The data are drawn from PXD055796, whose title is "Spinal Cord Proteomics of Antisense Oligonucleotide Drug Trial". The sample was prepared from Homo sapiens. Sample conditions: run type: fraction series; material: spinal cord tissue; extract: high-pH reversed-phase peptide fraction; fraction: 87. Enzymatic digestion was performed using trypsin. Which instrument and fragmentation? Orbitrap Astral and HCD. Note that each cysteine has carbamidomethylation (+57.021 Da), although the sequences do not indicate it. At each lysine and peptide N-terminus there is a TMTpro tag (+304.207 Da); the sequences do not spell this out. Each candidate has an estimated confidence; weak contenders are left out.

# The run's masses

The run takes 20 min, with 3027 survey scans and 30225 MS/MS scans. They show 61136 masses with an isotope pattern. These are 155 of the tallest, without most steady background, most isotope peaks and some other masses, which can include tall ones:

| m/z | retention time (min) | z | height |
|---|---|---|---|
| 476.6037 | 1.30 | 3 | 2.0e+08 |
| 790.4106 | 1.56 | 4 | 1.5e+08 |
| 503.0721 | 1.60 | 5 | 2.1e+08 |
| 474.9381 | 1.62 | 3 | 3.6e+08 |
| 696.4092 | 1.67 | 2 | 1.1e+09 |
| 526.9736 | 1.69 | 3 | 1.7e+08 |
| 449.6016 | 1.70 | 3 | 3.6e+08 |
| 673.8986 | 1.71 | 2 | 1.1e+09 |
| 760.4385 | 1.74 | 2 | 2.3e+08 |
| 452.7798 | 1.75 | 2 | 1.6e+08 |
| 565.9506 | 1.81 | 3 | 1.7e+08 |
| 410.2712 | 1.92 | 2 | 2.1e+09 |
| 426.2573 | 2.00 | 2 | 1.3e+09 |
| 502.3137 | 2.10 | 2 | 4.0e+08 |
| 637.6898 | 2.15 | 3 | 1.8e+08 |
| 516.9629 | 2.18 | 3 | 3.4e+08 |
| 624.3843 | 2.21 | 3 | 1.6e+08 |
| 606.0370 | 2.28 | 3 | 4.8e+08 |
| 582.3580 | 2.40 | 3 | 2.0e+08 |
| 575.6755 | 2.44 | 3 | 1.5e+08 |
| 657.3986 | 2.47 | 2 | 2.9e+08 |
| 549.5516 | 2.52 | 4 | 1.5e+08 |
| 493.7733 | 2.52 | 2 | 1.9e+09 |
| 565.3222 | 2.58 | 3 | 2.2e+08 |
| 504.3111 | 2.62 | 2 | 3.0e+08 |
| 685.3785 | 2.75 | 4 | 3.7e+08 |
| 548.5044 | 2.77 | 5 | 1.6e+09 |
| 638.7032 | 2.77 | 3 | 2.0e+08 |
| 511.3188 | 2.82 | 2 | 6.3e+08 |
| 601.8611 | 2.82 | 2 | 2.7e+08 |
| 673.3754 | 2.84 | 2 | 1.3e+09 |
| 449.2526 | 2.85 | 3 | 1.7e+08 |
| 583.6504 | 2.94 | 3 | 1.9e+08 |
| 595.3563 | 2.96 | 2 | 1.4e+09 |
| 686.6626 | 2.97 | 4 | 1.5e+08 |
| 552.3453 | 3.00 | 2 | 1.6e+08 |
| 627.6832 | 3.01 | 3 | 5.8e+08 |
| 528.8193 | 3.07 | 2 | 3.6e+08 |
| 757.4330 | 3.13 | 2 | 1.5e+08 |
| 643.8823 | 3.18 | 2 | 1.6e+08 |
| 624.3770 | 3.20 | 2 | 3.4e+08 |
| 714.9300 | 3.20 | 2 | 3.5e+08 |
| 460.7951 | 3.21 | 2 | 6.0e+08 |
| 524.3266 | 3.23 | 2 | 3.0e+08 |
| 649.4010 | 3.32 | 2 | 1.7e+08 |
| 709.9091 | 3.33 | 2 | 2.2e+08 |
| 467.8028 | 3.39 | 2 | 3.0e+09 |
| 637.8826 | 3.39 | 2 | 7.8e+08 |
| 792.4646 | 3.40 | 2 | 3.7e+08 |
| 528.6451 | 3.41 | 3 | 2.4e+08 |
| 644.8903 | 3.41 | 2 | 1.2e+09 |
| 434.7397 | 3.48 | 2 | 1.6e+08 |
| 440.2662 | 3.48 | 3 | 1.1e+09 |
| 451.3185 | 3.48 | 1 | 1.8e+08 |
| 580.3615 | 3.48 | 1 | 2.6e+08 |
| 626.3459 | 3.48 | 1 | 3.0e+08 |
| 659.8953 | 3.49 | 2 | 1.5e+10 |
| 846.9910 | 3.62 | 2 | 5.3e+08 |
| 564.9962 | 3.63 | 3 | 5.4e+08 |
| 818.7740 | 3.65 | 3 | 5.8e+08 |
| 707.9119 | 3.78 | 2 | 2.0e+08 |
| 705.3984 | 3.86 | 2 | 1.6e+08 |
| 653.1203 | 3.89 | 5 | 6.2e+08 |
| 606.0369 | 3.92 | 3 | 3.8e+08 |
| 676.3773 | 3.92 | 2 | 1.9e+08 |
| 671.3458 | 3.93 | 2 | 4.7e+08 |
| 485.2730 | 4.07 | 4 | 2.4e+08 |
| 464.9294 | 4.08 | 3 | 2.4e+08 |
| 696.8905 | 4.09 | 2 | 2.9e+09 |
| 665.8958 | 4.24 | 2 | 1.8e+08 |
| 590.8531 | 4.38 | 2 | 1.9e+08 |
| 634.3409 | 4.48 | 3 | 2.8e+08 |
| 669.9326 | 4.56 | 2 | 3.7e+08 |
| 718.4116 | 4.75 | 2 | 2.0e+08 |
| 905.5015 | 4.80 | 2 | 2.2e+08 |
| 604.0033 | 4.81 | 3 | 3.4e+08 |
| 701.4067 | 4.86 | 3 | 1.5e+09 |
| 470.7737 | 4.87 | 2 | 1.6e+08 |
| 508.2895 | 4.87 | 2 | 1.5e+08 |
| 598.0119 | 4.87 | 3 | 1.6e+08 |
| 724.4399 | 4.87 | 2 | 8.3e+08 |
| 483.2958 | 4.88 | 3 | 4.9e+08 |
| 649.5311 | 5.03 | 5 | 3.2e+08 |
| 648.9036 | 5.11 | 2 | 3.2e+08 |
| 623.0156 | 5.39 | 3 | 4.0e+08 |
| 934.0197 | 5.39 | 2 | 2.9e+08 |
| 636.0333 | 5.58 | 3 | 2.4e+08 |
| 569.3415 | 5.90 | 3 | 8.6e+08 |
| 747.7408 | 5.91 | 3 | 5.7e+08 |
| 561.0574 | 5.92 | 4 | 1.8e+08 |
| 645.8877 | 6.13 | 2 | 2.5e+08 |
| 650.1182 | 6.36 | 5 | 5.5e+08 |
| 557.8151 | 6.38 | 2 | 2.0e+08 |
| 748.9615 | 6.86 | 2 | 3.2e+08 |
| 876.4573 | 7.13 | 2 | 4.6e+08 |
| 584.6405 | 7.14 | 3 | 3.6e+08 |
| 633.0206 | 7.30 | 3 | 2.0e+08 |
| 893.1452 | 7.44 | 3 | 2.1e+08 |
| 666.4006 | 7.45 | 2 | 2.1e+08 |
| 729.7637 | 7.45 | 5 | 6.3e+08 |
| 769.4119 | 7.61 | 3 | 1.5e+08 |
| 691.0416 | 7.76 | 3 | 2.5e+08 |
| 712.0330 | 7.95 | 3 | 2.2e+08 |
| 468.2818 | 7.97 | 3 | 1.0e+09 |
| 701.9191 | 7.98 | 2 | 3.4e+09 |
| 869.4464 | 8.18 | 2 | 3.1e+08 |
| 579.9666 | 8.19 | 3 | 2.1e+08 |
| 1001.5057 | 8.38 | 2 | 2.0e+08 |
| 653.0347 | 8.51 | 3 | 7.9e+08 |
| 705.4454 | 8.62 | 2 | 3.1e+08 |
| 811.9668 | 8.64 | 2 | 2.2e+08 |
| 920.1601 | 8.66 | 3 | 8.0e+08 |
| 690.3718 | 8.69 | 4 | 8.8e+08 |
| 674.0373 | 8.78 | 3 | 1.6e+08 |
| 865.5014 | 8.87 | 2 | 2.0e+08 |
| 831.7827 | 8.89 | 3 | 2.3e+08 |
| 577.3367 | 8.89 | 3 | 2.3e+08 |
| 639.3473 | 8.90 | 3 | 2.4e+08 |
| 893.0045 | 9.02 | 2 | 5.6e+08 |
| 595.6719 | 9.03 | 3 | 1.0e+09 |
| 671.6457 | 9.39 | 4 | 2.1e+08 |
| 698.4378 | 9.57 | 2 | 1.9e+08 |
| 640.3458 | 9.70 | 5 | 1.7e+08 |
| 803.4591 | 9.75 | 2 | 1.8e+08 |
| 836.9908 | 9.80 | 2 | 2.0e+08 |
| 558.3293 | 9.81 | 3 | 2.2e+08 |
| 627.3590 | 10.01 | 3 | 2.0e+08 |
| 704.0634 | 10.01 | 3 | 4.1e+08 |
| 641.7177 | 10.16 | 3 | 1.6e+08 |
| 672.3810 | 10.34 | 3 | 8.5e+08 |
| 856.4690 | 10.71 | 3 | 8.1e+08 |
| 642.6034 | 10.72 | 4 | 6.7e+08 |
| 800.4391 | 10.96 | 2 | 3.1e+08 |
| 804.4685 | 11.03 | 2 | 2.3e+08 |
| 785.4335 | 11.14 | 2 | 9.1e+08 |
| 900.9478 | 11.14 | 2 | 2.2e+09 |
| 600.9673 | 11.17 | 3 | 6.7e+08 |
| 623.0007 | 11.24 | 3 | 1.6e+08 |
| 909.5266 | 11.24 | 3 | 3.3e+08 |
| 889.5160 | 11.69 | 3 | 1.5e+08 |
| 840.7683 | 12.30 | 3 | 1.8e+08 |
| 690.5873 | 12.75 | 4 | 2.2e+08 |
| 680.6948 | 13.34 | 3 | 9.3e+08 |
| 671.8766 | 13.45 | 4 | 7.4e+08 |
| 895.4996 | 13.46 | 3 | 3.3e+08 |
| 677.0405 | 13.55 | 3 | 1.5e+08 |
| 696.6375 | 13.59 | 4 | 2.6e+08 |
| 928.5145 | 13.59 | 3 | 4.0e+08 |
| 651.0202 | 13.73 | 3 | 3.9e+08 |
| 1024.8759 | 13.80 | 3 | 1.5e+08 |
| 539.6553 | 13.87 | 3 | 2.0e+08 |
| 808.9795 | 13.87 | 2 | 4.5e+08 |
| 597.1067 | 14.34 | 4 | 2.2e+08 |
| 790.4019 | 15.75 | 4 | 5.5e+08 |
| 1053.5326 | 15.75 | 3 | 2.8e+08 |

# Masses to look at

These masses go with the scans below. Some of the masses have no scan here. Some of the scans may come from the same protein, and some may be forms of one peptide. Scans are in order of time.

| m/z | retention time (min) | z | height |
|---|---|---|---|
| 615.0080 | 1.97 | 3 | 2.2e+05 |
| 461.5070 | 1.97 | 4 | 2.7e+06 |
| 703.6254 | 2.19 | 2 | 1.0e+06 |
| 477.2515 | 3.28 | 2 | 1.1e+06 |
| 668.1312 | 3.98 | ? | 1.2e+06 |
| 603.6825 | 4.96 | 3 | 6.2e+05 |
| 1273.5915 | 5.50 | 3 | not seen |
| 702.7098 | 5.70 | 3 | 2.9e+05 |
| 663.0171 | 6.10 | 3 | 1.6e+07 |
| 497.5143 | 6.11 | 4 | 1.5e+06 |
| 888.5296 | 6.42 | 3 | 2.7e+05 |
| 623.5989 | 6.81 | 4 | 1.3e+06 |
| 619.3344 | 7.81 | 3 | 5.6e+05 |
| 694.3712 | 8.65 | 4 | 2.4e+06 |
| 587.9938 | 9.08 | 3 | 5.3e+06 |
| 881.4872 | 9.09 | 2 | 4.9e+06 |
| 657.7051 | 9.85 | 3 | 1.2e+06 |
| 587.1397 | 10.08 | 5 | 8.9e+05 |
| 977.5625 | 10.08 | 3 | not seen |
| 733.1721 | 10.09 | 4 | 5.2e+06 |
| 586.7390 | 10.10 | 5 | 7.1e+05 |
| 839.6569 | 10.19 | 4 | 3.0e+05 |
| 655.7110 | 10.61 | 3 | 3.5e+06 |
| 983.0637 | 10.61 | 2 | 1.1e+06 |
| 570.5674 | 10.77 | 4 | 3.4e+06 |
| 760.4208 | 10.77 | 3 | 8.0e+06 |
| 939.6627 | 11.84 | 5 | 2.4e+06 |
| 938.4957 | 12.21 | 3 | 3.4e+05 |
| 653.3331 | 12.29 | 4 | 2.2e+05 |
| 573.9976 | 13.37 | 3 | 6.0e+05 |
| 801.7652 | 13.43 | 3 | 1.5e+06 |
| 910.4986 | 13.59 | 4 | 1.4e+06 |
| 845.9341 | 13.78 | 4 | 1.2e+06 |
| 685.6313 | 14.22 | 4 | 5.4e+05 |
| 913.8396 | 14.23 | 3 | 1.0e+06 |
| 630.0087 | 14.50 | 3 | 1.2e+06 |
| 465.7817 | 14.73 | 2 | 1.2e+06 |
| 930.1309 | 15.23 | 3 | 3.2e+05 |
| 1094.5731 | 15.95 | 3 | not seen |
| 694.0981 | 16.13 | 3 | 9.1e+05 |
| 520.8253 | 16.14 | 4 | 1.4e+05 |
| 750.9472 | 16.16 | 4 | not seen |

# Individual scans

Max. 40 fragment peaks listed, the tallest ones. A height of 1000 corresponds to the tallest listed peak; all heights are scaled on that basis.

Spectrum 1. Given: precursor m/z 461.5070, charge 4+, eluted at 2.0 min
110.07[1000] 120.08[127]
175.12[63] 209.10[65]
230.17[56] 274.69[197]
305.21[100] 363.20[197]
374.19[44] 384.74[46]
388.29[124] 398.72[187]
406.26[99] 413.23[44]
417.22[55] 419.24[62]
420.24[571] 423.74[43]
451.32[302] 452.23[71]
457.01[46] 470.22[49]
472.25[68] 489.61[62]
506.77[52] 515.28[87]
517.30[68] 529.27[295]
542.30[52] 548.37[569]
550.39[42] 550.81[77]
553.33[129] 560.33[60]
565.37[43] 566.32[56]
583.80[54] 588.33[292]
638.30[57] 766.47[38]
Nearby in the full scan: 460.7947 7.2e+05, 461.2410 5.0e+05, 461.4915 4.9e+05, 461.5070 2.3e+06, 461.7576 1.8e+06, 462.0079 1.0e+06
Proposed peptide: DPAHAFNHTPK (prob. 0.99)
Peak assignments: {"110.07": "imm. H", "120.08": "imm. F", "209.10": "internal-AH", "274.69": "y2++", "305.21": "intact tag", "363.20": "b4++", "384.74": "y4-H2O++", "398.72": "b5++", "420.24": "b1", "451.32": "y1", "457.01": "prec-H2O++++", "470.22": "internal-HAFN", "472.25": "b6++", "517.30": "b2", "529.27": "b7++", "548.37": "y2", "550.81": "y7-H2O++", "560.33": "a3", "588.33": "b3", "638.30": "internal-PAHAFN"}

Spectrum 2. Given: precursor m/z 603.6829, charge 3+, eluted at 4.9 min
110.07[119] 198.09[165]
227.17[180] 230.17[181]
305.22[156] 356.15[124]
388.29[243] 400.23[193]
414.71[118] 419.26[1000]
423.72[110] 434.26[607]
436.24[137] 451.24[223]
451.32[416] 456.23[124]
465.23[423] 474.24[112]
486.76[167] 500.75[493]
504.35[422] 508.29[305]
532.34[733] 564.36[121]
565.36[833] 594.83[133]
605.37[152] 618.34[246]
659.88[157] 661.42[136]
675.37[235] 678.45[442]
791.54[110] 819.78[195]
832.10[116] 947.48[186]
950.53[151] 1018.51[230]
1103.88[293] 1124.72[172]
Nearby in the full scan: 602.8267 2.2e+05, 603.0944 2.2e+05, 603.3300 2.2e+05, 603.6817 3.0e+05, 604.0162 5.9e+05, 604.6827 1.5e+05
Proposed peptide: EPSGGGGTALLNK (prob. 0.99)
Peak assignments: {"305.22": "intact tag", "356.15": "internal-PSGGG", "434.26": "b1", "451.32": "y1", "565.36": "y2", "618.34": "b3", "661.42": "y3-NH3", "675.37": "b4", "678.45": "y3", "791.54": "y4", "947.48": "b8", "1018.51": "b9"}

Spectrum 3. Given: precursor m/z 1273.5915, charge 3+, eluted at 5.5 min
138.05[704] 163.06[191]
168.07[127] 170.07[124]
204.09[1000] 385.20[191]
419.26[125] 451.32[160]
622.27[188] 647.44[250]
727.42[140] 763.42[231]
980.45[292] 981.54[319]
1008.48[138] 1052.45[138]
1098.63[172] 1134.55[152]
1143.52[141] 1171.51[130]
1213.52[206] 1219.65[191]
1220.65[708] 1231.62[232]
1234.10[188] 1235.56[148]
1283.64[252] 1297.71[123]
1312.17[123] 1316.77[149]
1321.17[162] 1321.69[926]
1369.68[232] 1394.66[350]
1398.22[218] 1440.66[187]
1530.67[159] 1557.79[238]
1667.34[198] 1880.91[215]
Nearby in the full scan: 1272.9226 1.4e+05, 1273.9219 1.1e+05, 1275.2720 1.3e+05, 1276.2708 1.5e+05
Proposed peptide: N(HexNAc2Hex6)CSAACPGLQLSNNPVK as its M+2 isotope (prob. 0.90)
Peak assignments: {"138.05": "ox HexNAc fragment", "168.07": "ox HexNAc-2H2O", "204.09": "ox HexNAc", "419.26": "b1", "451.32": "y1", "647.44": "y3", "727.42": "y11-NH3++", "1219.65": "Y0++", "1235.56": "b9", "1316.77": "y9", "1321.17": "Y1++"}

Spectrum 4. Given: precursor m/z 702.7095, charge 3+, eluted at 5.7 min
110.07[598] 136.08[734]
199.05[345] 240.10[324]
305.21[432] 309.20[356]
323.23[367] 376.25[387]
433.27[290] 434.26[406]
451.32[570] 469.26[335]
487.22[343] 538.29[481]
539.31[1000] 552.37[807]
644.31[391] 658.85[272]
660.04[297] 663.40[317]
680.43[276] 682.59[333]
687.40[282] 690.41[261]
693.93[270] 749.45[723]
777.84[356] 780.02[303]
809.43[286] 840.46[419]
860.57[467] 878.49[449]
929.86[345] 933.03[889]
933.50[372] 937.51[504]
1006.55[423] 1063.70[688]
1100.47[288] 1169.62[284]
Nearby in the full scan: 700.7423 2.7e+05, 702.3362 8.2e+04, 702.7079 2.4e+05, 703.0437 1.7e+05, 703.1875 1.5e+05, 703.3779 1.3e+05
Proposed peptide: AYPIEQYPCQTK (prob. 0.99)
Peak assignments: {"136.08": "imm. Y", "305.21": "intact tag", "376.25": "b1", "451.32": "y1", "469.26": "y5++", "539.31": "b2", "552.37": "y2", "663.40": "y3-NH3", "680.43": "y3", "749.45": "b4", "840.46": "y4", "878.49": "b5", "937.51": "y5", "1006.55": "b6", "1169.62": "b7"}

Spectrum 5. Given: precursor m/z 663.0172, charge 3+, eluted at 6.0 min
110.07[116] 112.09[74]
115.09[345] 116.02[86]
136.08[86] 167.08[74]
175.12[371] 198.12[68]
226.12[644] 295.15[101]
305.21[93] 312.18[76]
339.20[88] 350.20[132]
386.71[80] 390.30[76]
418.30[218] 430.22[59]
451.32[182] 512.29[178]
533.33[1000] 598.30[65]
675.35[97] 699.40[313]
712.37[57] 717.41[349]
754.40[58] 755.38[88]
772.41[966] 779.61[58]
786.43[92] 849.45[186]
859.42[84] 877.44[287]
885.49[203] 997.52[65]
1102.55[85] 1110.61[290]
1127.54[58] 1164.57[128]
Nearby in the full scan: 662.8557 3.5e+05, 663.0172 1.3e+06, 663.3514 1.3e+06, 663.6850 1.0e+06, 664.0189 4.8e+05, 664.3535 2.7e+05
Proposed peptide: IDPSCPQLPYTVHR (prob. 0.99)
Peak assignments: {"110.07": "imm. H", "112.09": "imm. R-NH3", "136.08": "imm. Y", "175.12": "y1", "198.12": "internal-PQ-CO", "226.12": "internal-PQ", "295.15": "y2-NH3", "305.21": "intact tag", "312.18": "y2", "339.20": "internal-PQL", "386.71": "y6++", "390.30": "a1", "418.30": "b1", "512.29": "y4", "533.33": "b2", "598.30": "internal-PYTVH", "675.35": "y5", "699.40": "b4-H2O", "717.41": "b4", "754.40": "y6-H2O", "755.38": "y6-NH3", "772.41": "y6", "849.45": "a5", "859.42": "b5-H2O", "877.44": "b5", "885.49": "y7", "1102.55": "b7", "1110.61": "y9"}

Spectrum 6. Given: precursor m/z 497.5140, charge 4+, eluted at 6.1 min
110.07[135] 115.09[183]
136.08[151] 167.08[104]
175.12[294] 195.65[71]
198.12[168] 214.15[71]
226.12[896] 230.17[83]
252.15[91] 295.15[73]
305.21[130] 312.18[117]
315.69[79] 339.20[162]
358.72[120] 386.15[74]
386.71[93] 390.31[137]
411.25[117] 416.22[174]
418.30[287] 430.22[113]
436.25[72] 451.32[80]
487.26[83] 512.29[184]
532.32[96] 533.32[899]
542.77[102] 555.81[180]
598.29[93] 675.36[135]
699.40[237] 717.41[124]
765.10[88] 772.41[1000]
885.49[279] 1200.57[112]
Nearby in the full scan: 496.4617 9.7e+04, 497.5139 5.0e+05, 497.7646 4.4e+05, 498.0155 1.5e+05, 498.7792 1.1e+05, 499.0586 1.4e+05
The same neutral mass as scan 5, at another charge and at about the same time. Recurring here: that scan's b4, y1, y2, y4, y5, y6, y6++ and y7.
Proposed peptide: IDPSCPQLPYTVHR (prob. 0.99)
Peak assignments: {"110.07": "imm. H", "136.08": "imm. Y", "175.12": "y1", "198.12": "internal-PQ-CO", "226.12": "internal-PQ", "295.15": "y2-NH3", "305.21": "intact tag", "312.18": "y2", "339.20": "internal-PQL", "386.15": "internal-CPQ", "386.71": "y6++", "390.31": "a1", "411.25": "y3", "418.30": "b1", "436.25": "internal-PQLP", "512.29": "y4", "533.32": "b2", "555.81": "y9++", "598.29": "internal-PYTVH", "675.36": "y5", "699.40": "b4-H2O", "717.41": "b4", "772.41": "y6", "885.49": "y7"}

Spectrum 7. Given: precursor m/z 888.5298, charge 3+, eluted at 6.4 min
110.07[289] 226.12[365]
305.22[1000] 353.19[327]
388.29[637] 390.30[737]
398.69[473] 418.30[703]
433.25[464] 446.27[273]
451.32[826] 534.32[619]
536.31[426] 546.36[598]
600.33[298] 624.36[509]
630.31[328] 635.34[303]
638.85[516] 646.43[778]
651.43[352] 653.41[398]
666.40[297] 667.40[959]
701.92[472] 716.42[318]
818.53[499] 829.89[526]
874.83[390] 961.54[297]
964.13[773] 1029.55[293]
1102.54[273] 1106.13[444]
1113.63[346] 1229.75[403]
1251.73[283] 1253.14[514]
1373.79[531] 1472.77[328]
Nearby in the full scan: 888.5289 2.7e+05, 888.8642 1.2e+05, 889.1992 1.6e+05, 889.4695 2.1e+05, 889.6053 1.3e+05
Proposed peptide: IQPEEKPVEVSPAVTK (prob. 0.60)
Peak assignments: {"305.22": "intact tag", "390.30": "a1", "418.30": "b1", "451.32": "y1", "546.36": "b2", "651.43": "y3", "667.40": "b6++"}

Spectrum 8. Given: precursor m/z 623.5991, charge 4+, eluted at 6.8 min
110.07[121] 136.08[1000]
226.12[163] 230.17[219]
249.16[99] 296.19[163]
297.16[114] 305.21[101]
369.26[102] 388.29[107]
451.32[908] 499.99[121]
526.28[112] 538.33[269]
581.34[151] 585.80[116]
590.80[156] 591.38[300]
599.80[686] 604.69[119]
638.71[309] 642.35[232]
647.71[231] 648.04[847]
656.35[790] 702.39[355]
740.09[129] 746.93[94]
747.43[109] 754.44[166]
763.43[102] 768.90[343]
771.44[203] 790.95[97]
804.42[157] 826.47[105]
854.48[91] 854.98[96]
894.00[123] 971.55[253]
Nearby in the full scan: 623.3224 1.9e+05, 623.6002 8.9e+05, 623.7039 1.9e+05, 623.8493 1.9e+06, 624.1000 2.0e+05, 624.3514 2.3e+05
Proposed peptide: LSHEGPGSELPAGALYR(cit)K (prob. 0.40)
Peak assignments: {"110.07": "imm. H", "136.08": "imm. Y", "226.12": "internal-PAG", "296.19": "y2-NH3++", "297.16": "internal-PAGA", "305.21": "intact tag", "451.32": "y1", "526.28": "b8-H2O++", "590.80": "b9-H2O++", "591.38": "y2-NH3", "599.80": "b9++", "656.35": "b10++", "746.93": "y11-NH3++", "747.43": "y11-NH3++ iso1", "754.44": "y3-NH3", "768.90": "b13++", "804.42": "b14++"}

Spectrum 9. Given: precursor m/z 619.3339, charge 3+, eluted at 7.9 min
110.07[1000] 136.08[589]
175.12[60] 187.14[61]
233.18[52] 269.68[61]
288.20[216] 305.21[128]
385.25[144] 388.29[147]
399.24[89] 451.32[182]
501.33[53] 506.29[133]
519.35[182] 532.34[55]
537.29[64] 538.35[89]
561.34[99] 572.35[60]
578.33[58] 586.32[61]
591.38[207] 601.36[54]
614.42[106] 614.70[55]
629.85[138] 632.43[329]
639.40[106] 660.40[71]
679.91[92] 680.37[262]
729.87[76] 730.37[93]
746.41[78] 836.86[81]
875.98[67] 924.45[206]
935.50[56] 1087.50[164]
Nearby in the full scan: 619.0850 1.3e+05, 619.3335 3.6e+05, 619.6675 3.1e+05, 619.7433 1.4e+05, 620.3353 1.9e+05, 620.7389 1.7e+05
Proposed peptide: LTIHYEN(deam)GFTISR (prob. 0.98)
Peak assignments: {"110.07": "imm. H", "136.08": "imm. Y", "175.12": "y1", "305.21": "intact tag", "385.25": "b4++", "501.33": "b2-H2O", "519.35": "b2", "614.42": "b3-H2O", "632.43": "b3", "680.37": "y6", "924.45": "y8", "1087.50": "y9"}

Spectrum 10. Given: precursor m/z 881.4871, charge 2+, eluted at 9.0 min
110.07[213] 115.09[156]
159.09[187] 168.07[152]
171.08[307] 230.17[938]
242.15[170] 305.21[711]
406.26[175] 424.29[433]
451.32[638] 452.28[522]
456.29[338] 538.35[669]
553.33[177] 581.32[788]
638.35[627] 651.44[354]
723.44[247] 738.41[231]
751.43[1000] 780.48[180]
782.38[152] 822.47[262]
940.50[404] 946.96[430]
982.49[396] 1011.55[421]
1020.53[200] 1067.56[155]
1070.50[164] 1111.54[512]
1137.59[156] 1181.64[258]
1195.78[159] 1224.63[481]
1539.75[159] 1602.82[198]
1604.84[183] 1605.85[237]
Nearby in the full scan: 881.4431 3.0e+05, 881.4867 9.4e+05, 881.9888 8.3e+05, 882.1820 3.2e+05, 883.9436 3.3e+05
Proposed peptide: FEGIACEISK (prob. 0.99)
Peak assignments: {"242.15": "internal-GIA", "305.21": "intact tag", "424.29": "a1", "451.32": "y1", "452.28": "b1", "538.35": "y2", "553.33": "a2", "581.32": "b2", "638.35": "b3", "651.44": "y3", "723.44": "a4", "751.43": "b4", "780.48": "y4", "822.47": "b5", "940.50": "y5", "982.49": "b6", "1011.55": "y6", "1111.54": "b7", "1181.64": "y8", "1224.63": "b8"}

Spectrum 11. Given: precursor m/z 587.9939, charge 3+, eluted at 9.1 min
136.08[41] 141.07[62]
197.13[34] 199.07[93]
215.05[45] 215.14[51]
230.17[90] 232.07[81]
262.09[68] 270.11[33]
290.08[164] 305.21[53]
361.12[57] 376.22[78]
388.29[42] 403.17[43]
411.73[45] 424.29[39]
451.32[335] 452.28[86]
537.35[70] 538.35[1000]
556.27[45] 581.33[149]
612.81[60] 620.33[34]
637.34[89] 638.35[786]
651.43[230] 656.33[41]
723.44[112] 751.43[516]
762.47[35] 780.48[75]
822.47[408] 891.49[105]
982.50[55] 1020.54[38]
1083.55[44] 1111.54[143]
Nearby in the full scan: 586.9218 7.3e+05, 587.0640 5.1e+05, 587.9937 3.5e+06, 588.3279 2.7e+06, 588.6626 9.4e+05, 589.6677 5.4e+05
The same neutral mass as scan 10, in a different charge state and at about the same time. Recurring here: scan 10's b4, b5, b6, b7, y1, y2, y3 and y4.
Proposed peptide: FEGIACEISK (prob. 0.99)
Peak assignments: {"232.07": "internal-AC", "262.09": "internal-CE-CO", "290.08": "internal-CE", "305.21": "intact tag", "361.12": "internal-ACE", "403.17": "internal-CEI", "424.29": "a1", "451.32": "y1", "452.28": "b1", "538.35": "y2", "581.33": "b2", "620.33": "b3-H2O", "638.35": "b3", "651.43": "y3", "723.44": "a4", "751.43": "b4", "762.47": "y4-H2O", "780.48": "y4", "822.47": "b5", "982.50": "b6", "1083.55": "a7", "1111.54": "b7"}

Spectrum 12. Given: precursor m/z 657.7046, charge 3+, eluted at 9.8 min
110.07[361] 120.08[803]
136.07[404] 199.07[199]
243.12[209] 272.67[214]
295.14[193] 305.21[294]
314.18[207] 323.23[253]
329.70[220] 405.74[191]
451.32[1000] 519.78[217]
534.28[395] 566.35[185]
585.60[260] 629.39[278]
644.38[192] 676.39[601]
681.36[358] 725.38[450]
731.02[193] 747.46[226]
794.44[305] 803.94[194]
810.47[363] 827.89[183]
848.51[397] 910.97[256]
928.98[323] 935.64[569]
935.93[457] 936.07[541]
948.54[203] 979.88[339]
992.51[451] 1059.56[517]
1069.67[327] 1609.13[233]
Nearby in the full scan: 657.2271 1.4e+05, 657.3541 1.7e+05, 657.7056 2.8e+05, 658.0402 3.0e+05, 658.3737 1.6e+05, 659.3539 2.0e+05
Proposed peptide: NDFIESLPNSVK (prob. 0.75)
Peak assignments: {"120.08": "imm. F", "305.21": "intact tag", "451.32": "y1", "534.28": "b2", "681.36": "b3", "794.44": "b4", "848.51": "y5", "992.51": "b6-H2O"}

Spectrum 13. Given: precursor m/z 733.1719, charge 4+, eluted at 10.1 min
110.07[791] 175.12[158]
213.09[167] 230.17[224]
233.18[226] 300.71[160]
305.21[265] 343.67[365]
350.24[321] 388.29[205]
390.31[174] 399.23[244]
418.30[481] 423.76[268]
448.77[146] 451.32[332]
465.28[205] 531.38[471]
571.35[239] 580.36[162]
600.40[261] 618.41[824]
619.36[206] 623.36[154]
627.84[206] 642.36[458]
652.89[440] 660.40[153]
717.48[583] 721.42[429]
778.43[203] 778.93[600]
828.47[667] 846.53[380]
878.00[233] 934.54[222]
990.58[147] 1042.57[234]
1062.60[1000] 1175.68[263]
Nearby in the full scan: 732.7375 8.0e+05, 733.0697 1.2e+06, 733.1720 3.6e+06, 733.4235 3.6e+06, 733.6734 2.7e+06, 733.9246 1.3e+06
Proposed peptide: LISVETDIVVDHYKEEK (prob. 0.99)
Peak assignments: {"110.07": "imm. H", "305.21": "intact tag", "390.31": "a1", "418.30": "b1", "451.32": "y1", "531.38": "b2", "571.35": "y4++", "580.36": "y2", "600.40": "b3-H2O", "618.41": "b3", "623.36": "y10+++", "652.89": "y5++", "717.48": "b4", "721.42": "y6++", "778.93": "y7++", "828.47": "y8++", "846.53": "b5", "878.00": "y9++", "934.54": "y10++", "1042.57": "y12++", "1062.60": "b7", "1175.68": "b8"}

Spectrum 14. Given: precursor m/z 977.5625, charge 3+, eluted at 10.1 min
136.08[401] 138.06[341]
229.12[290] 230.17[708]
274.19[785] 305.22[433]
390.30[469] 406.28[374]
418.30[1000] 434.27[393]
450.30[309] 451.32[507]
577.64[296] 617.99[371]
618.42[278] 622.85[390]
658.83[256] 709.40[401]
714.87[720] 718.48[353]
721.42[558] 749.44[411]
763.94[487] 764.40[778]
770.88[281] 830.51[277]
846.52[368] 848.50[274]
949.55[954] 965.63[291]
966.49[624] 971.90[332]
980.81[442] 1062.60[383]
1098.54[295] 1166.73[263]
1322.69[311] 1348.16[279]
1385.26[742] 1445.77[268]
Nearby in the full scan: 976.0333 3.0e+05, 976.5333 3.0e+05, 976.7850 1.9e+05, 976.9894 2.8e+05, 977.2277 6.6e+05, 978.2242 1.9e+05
Proposed peptide: LISVETDIVVDHYKEEK as its M+1 isotope (prob. 0.85)
Peak assignments: {"136.08": "imm. Y", "305.22": "intact tag", "390.30": "a1", "418.30": "b1", "451.32": "y1", "618.42": "b3", "709.40": "y3", "721.42": "y6++", "846.52": "b5", "1062.60": "b7"}

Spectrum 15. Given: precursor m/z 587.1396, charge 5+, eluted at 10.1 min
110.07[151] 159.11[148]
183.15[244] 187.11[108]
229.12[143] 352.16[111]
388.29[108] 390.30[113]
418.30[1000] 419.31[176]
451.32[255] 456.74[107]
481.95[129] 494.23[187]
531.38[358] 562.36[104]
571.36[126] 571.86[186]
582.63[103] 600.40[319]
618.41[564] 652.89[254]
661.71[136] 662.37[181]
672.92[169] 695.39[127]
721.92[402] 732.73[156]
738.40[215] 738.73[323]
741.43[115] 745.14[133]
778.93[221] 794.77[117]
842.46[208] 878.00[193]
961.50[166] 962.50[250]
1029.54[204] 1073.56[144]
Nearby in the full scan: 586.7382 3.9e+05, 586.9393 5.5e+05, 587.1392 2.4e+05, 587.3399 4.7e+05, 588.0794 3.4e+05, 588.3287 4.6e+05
Proposed peptide: LISVETDIVVDHYKEEK as its M+2 isotope (prob. 0.99)
Peak assignments: {"110.07": "imm. H", "159.11": "internal-SV-CO", "187.11": "internal-SV", "229.12": "internal-VE", "352.16": "internal-VDH", "390.30": "a1", "418.30": "b1", "451.32": "y1", "531.38": "b2", "571.36": "y4++", "571.86": "y4++ iso1", "600.40": "b3-H2O", "618.41": "b3", "652.89": "y5++", "661.71": "y11+++", "695.39": "y12+++", "738.40": "y13+++", "738.73": "y13+++ iso1", "778.93": "y7++", "878.00": "y9++"}

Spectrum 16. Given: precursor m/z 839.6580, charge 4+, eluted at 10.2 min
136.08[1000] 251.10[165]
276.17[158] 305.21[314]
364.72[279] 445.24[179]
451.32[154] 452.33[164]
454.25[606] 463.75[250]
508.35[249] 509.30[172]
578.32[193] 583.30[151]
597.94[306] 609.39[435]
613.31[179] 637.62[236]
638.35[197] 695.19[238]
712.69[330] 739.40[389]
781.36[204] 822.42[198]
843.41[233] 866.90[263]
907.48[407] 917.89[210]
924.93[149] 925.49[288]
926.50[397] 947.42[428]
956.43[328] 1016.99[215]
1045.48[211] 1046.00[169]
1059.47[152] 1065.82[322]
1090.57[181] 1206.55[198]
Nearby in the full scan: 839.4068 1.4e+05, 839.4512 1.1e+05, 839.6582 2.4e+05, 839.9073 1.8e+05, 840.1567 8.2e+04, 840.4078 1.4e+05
Proposed peptide: GFETVSYLLEGGSM(ox)AHEDFCGHTGK as its M+2 isotope (prob. 0.85)
Peak assignments: {"136.08": "imm. Y", "251.10": "internal-SY", "305.21": "intact tag", "364.72": "y4-H2O++", "451.32": "y1", "508.35": "y2", "509.30": "b2", "609.39": "y3", "613.31": "y8++", "637.62": "y15+++", "638.35": "b3", "739.40": "b4", "907.48": "b6-H2O", "925.49": "b6", "926.50": "b6 iso1", "947.42": "y15-NH3++", "1206.55": "y19-NH3++"}

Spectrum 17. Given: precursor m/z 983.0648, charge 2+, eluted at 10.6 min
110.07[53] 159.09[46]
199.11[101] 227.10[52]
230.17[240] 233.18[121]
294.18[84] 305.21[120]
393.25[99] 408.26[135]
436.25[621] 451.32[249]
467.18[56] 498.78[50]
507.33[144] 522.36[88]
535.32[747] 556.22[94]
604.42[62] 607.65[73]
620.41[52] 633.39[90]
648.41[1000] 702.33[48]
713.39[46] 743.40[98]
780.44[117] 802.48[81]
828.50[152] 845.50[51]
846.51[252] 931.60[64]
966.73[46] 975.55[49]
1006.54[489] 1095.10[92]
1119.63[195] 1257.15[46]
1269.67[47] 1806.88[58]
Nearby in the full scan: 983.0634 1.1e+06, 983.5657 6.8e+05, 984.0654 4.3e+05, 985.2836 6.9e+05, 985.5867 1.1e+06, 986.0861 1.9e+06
Proposed peptide: MVLPTIPEEEAK (prob. 0.99)
Peak assignments: {"199.11": "internal-PT", "227.10": "internal-PE", "305.21": "intact tag", "408.26": "a1", "436.25": "b1", "451.32": "y1", "507.33": "a2", "522.36": "y2", "535.32": "b2", "556.22": "internal-PEEEA", "620.41": "a3", "633.39": "y3-H2O", "648.41": "b3", "780.44": "y4", "828.50": "b5-H2O", "846.51": "b5", "1006.54": "y6", "1119.63": "y7"}

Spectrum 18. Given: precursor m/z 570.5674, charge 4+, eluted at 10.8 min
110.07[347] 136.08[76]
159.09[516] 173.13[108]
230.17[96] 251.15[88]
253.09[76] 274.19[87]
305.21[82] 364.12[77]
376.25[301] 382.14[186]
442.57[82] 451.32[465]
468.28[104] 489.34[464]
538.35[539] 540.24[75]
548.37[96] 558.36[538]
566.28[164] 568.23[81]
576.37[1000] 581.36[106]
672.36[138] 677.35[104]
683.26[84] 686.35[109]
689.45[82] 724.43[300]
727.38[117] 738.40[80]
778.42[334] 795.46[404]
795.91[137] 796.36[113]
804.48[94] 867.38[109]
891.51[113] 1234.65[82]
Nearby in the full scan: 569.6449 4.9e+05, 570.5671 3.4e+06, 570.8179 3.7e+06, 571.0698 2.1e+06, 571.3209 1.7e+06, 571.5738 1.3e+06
Proposed peptide: ALSIDSVEDHLAWSK (prob. 0.99)
Peak assignments: {"110.07": "imm. H", "159.09": "imm. W", "251.15": "internal-HL", "253.09": "internal-DH", "305.21": "intact tag", "364.12": "internal-EDH-H2O", "376.25": "b1", "382.14": "internal-EDH", "451.32": "y1", "489.34": "b2", "538.35": "y2", "548.37": "a3", "558.36": "b3-H2O", "576.37": "b3", "677.35": "b10-H2O++", "686.35": "b10++", "689.45": "b4", "724.43": "y3", "738.40": "y10++", "778.42": "b12++", "795.46": "y4", "795.91": "y11++", "804.48": "b5", "891.51": "b6", "1234.65": "b9"}

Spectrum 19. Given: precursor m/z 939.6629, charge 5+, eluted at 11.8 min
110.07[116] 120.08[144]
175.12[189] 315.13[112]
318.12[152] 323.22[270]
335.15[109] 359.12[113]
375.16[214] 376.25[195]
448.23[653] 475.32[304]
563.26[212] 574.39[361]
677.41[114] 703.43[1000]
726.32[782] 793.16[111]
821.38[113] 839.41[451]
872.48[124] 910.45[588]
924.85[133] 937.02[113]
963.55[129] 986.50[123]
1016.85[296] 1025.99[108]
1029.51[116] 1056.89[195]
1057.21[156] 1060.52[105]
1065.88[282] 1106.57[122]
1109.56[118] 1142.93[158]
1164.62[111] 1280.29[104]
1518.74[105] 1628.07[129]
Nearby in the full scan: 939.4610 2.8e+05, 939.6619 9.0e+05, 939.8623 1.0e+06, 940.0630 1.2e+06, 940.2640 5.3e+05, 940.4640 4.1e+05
Proposed peptide: not identified

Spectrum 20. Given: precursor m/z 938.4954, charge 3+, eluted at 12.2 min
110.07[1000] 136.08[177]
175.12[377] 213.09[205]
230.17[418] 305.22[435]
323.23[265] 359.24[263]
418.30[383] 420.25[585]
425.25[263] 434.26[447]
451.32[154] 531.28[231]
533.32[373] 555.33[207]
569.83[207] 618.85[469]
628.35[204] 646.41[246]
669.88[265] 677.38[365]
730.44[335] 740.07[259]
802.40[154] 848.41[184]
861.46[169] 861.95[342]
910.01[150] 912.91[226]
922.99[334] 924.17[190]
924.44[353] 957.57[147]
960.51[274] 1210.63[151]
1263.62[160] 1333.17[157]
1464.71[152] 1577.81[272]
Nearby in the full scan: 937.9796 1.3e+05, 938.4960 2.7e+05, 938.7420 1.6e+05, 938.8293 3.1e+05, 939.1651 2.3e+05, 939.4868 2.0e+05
Proposed peptide: IPQSHIQQICETILTSGEN(deam)LAR (prob. 0.85)
Peak assignments: {"110.07": "imm. H", "175.12": "y1", "305.22": "intact tag", "359.24": "y3", "418.30": "b1", "425.25": "b5-H2O++", "434.26": "b5++", "618.85": "b8++", "730.44": "b4", "848.41": "y8", "861.46": "b12-H2O++", "861.95": "b12-NH3++", "1464.71": "y13", "1577.81": "y14"}

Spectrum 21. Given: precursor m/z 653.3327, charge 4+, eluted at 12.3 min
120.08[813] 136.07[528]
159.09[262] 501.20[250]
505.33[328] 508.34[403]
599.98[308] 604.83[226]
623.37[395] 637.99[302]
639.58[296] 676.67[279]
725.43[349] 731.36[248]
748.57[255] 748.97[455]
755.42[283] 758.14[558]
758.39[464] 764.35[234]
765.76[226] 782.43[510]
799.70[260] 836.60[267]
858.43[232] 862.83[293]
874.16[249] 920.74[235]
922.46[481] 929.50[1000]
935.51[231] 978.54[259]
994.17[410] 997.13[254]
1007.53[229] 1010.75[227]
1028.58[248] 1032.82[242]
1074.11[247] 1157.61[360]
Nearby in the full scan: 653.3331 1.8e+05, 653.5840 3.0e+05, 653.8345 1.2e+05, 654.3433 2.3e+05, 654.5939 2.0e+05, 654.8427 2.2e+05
Proposed peptide: SLYGGFVEWQMGEQADGK (prob. 0.90)
Peak assignments: {"120.08": "imm. F", "136.07": "imm. Y", "159.09": "imm. W", "505.33": "b2", "508.34": "y2", "623.37": "y3", "725.43": "b4", "782.43": "b5", "929.50": "b6", "1028.58": "b7", "1157.61": "b8"}

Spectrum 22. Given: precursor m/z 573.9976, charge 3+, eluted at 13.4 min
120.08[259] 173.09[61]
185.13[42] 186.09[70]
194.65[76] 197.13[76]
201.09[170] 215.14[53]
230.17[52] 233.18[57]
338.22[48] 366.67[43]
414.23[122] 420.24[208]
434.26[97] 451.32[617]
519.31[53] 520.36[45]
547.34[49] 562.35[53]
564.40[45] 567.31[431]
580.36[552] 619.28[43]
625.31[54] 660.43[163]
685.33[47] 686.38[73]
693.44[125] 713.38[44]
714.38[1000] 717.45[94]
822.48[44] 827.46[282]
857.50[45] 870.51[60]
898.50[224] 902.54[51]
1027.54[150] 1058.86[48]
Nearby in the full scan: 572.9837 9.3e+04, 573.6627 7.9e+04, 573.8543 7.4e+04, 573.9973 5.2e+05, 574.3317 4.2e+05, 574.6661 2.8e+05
Proposed peptide: DFFLAELEK (prob. 0.99)
Peak assignments: {"120.08": "imm. F", "173.09": "internal-AE-CO", "185.13": "internal-LA", "201.09": "internal-AE", "338.22": "y3-H2O++", "420.24": "b1", "451.32": "y1", "562.35": "y2-H2O", "567.31": "b2", "580.36": "y2", "686.38": "a3", "693.44": "y3", "714.38": "b3", "822.48": "y4", "827.46": "b4", "898.50": "b5", "1027.54": "b6"}

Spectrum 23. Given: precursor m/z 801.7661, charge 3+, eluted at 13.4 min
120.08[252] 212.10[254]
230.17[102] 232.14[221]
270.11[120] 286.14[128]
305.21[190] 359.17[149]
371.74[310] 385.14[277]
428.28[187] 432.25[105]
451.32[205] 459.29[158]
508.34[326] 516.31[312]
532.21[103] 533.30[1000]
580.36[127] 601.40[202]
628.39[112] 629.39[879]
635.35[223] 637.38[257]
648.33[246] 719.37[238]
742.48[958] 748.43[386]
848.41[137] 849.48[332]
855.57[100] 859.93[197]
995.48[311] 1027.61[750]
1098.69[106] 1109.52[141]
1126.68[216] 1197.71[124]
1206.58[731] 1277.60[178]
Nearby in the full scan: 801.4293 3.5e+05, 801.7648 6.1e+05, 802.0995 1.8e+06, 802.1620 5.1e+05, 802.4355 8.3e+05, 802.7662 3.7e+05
Proposed peptide: PGGLLLGDVAPNFEAN(deam)TTVGR (prob. 0.99)
Peak assignments: {"120.08": "imm. F", "212.10": "internal-PN", "232.14": "y2", "286.14": "internal-LGD", "305.21": "intact tag", "359.17": "internal-PNF", "432.25": "y4", "459.29": "b2", "516.31": "b3", "533.30": "y5", "601.40": "a4", "629.39": "b4", "648.33": "y6", "719.37": "y7", "742.48": "b5", "848.41": "y8", "855.57": "b6", "995.48": "y9", "1027.61": "b8", "1098.69": "a9", "1109.52": "y10", "1126.68": "b9", "1197.71": "b10", "1206.58": "y11", "1277.60": "y12"}

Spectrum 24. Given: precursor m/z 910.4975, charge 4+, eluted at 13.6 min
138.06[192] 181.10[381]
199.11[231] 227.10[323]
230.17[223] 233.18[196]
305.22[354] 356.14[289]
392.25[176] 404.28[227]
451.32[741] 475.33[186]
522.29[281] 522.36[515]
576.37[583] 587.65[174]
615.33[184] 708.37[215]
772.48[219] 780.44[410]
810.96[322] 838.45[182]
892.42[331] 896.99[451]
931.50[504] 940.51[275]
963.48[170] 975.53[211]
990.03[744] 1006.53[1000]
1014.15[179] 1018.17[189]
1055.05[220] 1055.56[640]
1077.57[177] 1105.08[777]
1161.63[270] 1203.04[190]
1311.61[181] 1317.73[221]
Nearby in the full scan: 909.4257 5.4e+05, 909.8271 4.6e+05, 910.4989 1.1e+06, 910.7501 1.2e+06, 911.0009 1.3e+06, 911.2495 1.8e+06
Relative to scan 17, the neutral mass is about 1673.85 Da heavier. The peaks in common include that scan's y1, y2, y4 and y6.
Proposed peptide: VATPVDWKDGDSVMVLPTIPEEEAK (prob. 0.99)
Peak assignments: {"227.10": "internal-PE", "305.22": "intact tag", "356.14": "internal-PEE", "404.28": "b1", "451.32": "y1", "522.36": "y2", "576.37": "b3", "772.48": "b5", "780.44": "y4", "810.96": "b9++", "896.99": "b11++", "931.50": "b12-H2O++", "940.51": "b12++", "990.03": "b13++", "1006.53": "y6", "1055.56": "b14++", "1105.08": "b15++", "1161.63": "b16++", "1317.73": "y9"}

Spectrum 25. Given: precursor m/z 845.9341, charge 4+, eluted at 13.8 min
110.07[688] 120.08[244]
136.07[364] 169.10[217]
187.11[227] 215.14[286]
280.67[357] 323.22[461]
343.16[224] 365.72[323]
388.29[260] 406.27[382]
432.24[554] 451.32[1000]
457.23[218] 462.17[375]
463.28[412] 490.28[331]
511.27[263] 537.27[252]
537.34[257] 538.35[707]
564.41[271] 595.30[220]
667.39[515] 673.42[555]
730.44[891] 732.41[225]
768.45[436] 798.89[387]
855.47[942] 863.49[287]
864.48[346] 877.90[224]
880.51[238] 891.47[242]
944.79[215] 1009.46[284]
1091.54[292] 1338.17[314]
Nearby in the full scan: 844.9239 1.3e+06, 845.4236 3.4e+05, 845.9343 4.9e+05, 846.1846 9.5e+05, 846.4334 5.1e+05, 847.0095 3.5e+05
Proposed peptide: TGPLGCNSYDNLDSVSSVLLQSTESK as its M+1 isotope (prob. 0.90)
Peak assignments: {"136.07": "imm. Y", "169.10": "internal-SV-H2O", "187.11": "internal-SV", "343.16": "internal-DNL", "406.27": "b1", "451.32": "y1", "463.28": "b2", "538.35": "y2", "667.39": "y3", "673.42": "b4", "730.44": "b5", "768.45": "y4", "855.47": "y5", "1091.54": "b8"}

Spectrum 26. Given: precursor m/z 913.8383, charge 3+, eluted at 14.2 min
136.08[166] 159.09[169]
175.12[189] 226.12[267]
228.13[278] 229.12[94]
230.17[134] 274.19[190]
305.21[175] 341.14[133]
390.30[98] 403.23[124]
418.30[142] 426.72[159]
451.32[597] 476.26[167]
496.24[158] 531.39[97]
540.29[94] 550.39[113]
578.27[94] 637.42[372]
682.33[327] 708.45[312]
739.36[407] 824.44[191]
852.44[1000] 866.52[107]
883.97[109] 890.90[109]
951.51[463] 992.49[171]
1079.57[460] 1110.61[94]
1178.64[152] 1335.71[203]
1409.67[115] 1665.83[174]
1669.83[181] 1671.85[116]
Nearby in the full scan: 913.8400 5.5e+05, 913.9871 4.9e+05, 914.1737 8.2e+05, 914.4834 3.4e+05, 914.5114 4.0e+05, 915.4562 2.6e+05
Proposed peptide: DFDGLVQVIIPQDESAASVK (prob. 0.99)
Peak assignments: {"226.12": "internal-PQ", "228.13": "internal-VQ", "305.21": "intact tag", "341.14": "internal-PQD", "451.32": "y1", "550.39": "y2", "637.42": "y3", "682.33": "b3", "708.45": "y4", "739.36": "b4", "824.44": "a5", "852.44": "b5", "866.52": "y6", "951.51": "b6", "1079.57": "b7", "1110.61": "y8", "1178.64": "b8", "1335.71": "y10"}

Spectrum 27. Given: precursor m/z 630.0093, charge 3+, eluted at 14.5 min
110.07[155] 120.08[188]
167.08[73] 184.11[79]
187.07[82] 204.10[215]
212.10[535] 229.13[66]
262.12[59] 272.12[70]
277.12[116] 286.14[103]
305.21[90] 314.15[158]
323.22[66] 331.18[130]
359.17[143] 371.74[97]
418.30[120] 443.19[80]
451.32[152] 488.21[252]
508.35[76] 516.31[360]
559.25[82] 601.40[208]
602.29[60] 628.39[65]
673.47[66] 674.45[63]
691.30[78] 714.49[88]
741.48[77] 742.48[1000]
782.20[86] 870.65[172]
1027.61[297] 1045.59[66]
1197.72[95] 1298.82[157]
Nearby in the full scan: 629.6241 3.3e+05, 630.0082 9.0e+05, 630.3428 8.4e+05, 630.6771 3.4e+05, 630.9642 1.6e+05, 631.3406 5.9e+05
Compared with scan 23, this peptide measures about 515.27 Da lighter. Shared peaks include scan 23's b3, b5, b8 and b10. Shifted by that mass: scan 23's y7 to 204.10 (y2 here), y11 to 691.30 (y6 here).
Proposed peptide: PGGLLLGDVAPNFEAN (prob. 0.80)
Peak assignments: {"120.08": "imm. F", "187.07": "y2-NH3", "204.10": "y2", "272.12": "internal-GDV", "286.14": "internal-LGD", "305.21": "intact tag", "359.17": "internal-PNF", "488.21": "internal-PNFE", "516.31": "b3", "559.25": "internal-PNFEA", "691.30": "y6", "714.49": "a5", "742.48": "b5", "1027.61": "b8", "1197.72": "b10"}

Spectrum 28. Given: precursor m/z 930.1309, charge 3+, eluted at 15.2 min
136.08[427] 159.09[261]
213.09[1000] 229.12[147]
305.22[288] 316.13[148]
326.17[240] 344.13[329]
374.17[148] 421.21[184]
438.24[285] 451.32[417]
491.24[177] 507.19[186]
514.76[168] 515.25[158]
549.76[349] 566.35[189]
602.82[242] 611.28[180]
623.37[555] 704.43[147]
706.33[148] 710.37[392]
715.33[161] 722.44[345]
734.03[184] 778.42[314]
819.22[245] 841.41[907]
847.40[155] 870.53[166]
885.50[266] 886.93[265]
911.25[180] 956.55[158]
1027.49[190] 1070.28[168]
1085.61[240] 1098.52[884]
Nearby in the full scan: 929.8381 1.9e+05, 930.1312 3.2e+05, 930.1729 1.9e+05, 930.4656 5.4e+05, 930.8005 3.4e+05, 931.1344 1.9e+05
Proposed peptide: EFEMWAPDMYVVTYVGDK (prob. 0.99)
Peak assignments: {"136.08": "imm. Y", "159.09": "imm. W", "213.09": "internal-PD", "344.13": "internal-PDM", "421.21": "internal-TYVG", "451.32": "y1", "507.19": "internal-PDMY", "566.35": "y2", "623.37": "y3", "704.43": "y4-H2O", "710.37": "b3", "722.44": "y4", "841.41": "b4", "885.50": "y5", "1027.49": "b5", "1085.61": "y7", "1098.52": "b6"}

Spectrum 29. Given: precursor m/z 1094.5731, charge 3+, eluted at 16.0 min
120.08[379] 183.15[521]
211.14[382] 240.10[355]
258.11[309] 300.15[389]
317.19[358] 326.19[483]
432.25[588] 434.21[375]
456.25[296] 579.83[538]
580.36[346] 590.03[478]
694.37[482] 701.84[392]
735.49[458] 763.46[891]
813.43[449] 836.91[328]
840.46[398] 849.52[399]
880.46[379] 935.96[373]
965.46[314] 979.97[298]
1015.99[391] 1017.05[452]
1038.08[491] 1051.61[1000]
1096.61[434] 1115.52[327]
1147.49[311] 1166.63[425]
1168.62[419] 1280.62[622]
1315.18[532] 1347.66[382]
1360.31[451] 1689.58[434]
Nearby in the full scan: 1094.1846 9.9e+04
Proposed peptide: none found

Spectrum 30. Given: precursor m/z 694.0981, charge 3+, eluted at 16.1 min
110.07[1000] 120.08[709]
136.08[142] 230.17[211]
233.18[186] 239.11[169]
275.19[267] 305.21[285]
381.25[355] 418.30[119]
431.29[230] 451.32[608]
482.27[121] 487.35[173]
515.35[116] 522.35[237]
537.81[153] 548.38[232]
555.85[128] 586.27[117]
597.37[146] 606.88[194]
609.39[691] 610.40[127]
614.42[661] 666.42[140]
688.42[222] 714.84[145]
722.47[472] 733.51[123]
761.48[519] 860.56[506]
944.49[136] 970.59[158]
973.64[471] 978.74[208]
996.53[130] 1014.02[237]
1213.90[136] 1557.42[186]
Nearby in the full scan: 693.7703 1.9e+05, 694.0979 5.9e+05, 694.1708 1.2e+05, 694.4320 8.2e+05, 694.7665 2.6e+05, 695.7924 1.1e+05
Proposed peptide: PIVFVLHTFLSAK (prob. 0.99)
Peak assignments: {"110.07": "imm. H", "120.08": "imm. F", "239.11": "internal-HT", "305.21": "intact tag", "451.32": "y1", "487.35": "a2", "515.35": "b2", "522.35": "y2", "555.85": "b7++", "597.37": "b8-H2O++", "609.39": "y3", "614.42": "b3", "688.42": "prec-NH3+++", "722.47": "y4", "761.48": "b4", "860.56": "b5", "970.59": "y6", "973.64": "b6"}

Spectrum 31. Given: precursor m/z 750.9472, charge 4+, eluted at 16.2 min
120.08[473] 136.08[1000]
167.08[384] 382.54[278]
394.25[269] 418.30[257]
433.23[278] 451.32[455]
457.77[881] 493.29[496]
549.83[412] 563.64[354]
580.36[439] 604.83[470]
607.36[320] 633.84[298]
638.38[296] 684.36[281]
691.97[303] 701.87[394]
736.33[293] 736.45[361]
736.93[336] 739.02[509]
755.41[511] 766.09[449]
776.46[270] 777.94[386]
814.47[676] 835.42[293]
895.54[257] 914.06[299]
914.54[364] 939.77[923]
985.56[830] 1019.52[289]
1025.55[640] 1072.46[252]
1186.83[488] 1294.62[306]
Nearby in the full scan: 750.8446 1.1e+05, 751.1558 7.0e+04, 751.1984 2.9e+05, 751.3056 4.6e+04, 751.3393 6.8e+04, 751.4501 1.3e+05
Proposed peptide: IGYIYALLFVNKNFGVEK (prob. 0.90)
Peak assignments: {"120.08": "imm. F", "136.08": "imm. Y", "418.30": "b1", "451.32": "y1", "580.36": "y2", "638.38": "b3", "736.45": "y4", "985.56": "b6"}

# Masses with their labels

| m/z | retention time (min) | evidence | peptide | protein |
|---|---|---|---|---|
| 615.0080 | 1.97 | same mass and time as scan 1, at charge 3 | DPAHAFNHTPK | KIAA1217 |
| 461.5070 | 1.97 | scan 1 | DPAHAFNHTPK | KIAA1217 |
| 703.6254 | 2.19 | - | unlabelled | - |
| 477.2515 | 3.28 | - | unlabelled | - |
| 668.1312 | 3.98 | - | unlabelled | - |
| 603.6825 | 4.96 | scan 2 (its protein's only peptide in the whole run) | EPSGGGGTALLNK | ZFP36L2 (rests on one peptide) |
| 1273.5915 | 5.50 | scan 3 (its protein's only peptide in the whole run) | N(HexNAc2Hex6)CSAACPGLQLSNNPVK as its M+2 isotope | ITGB2 (rests on one peptide) |
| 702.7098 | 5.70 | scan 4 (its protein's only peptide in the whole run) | AYPIEQYPCQTK | UROC1 (rests on one peptide) |
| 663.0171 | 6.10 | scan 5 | IDPSCPQLPYTVHR | ACSBG1 |
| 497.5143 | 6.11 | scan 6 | IDPSCPQLPYTVHR | ACSBG1 |
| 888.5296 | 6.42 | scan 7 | IQPEEKPVEVSPAVTK (uncertain) | SPART, if the peptide is right |
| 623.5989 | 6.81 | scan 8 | LSHEGPGSELPAGALYR(cit)K (only a guess) | DCTN1, if the peptide is right |
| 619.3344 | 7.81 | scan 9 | LTIHYEN(deam)GFTISR | SNTB2 |
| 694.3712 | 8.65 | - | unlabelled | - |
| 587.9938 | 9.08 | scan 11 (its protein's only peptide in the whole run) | FEGIACEISK | C9 (rests on one peptide) |
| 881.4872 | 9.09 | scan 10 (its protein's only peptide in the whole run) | FEGIACEISK | C9 (rests on one peptide) |
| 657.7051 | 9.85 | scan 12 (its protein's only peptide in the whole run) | NDFIESLPNSVK (uncertain) | NAP1L5, if the peptide is right (rests on one peptide) |
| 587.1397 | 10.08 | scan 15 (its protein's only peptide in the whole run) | LISVETDIVVDHYKEEK as its M+2 isotope | TRAP1 (rests on one peptide) |
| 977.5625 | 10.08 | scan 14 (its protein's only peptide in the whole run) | LISVETDIVVDHYKEEK as its M+1 isotope | TRAP1 (rests on one peptide) |
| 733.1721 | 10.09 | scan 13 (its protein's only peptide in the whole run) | LISVETDIVVDHYKEEK | TRAP1 (rests on one peptide) |
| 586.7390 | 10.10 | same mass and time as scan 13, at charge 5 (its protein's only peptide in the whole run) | LISVETDIVVDHYKEEK | TRAP1 (rests on one peptide) |
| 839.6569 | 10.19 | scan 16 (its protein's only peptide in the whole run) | GFETVSYLLEGGSM(ox)AHEDFCGHTGK as its M+2 isotope | PIR (rests on one peptide) |
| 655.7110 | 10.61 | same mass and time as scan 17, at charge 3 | MVLPTIPEEEAK | PRDX6 |
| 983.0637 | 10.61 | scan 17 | MVLPTIPEEEAK | PRDX6 |
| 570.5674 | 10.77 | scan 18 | ALSIDSVEDHLAWSK | PRDX6 |
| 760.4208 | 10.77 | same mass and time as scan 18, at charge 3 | ALSIDSVEDHLAWSK | PRDX6 |
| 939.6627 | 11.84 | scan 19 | unlabelled | - |
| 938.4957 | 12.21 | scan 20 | IPQSHIQQICETILTSGEN(deam)LAR | LANCL1 |
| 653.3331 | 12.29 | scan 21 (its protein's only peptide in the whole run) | SLYGGFVEWQMGEQADGK | MVD (rests on one peptide) |
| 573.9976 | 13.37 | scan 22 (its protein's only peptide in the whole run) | DFFLAELEK | KALRN (rests on one peptide) |
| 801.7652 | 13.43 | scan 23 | PGGLLLGDVAPNFEAN(deam)TTVGR | PRDX6 |
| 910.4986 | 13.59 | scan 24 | VATPVDWKDGDSVMVLPTIPEEEAK | PRDX6 |
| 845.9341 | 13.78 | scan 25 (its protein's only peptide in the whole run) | TGPLGCNSYDNLDSVSSVLLQSTESK as its M+1 isotope | BRINP1 (rests on one peptide) |
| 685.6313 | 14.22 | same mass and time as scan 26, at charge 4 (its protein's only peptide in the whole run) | DFDGLVQVIIPQDESAASVK | DARS2 (rests on one peptide) |
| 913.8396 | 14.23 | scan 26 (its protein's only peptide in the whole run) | DFDGLVQVIIPQDESAASVK | DARS2 (rests on one peptide) |
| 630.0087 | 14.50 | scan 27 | PGGLLLGDVAPNFEAN (uncertain) | PRDX6, if the peptide is right |
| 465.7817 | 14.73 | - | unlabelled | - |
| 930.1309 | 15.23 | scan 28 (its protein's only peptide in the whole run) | EFEMWAPDMYVVTYVGDK | CHD4 (rests on one peptide) |
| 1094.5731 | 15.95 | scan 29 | unlabelled | - |
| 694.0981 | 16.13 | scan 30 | PIVFVLHTFLSAK | SNTB2 |
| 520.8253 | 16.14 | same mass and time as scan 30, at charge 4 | PIVFVLHTFLSAK | SNTB2 |
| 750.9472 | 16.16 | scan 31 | IGYIYALLFVNKNFGVEK | LANCL1 |

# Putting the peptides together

- Scans 9 and 30: 2 peptides of Beta-2-syntrophin (SNTB2, Q13425). These scans cover residues 459-471 and 520-532 of its 540 residues.
- Scans 17, 18, 23 and 24: 4 peptides of Peroxiredoxin-6 (PRDX6, P30041). These scans cover residues 2-22, 70-84 and 175-199 of its 224 residues. Scan 27 may belong here too.
- Scans 20 and 31: 2 peptides of Glutathione S-transferase LANCL1 (LANCL1, O43813). These scans cover residues 156-195 of its 399 residues.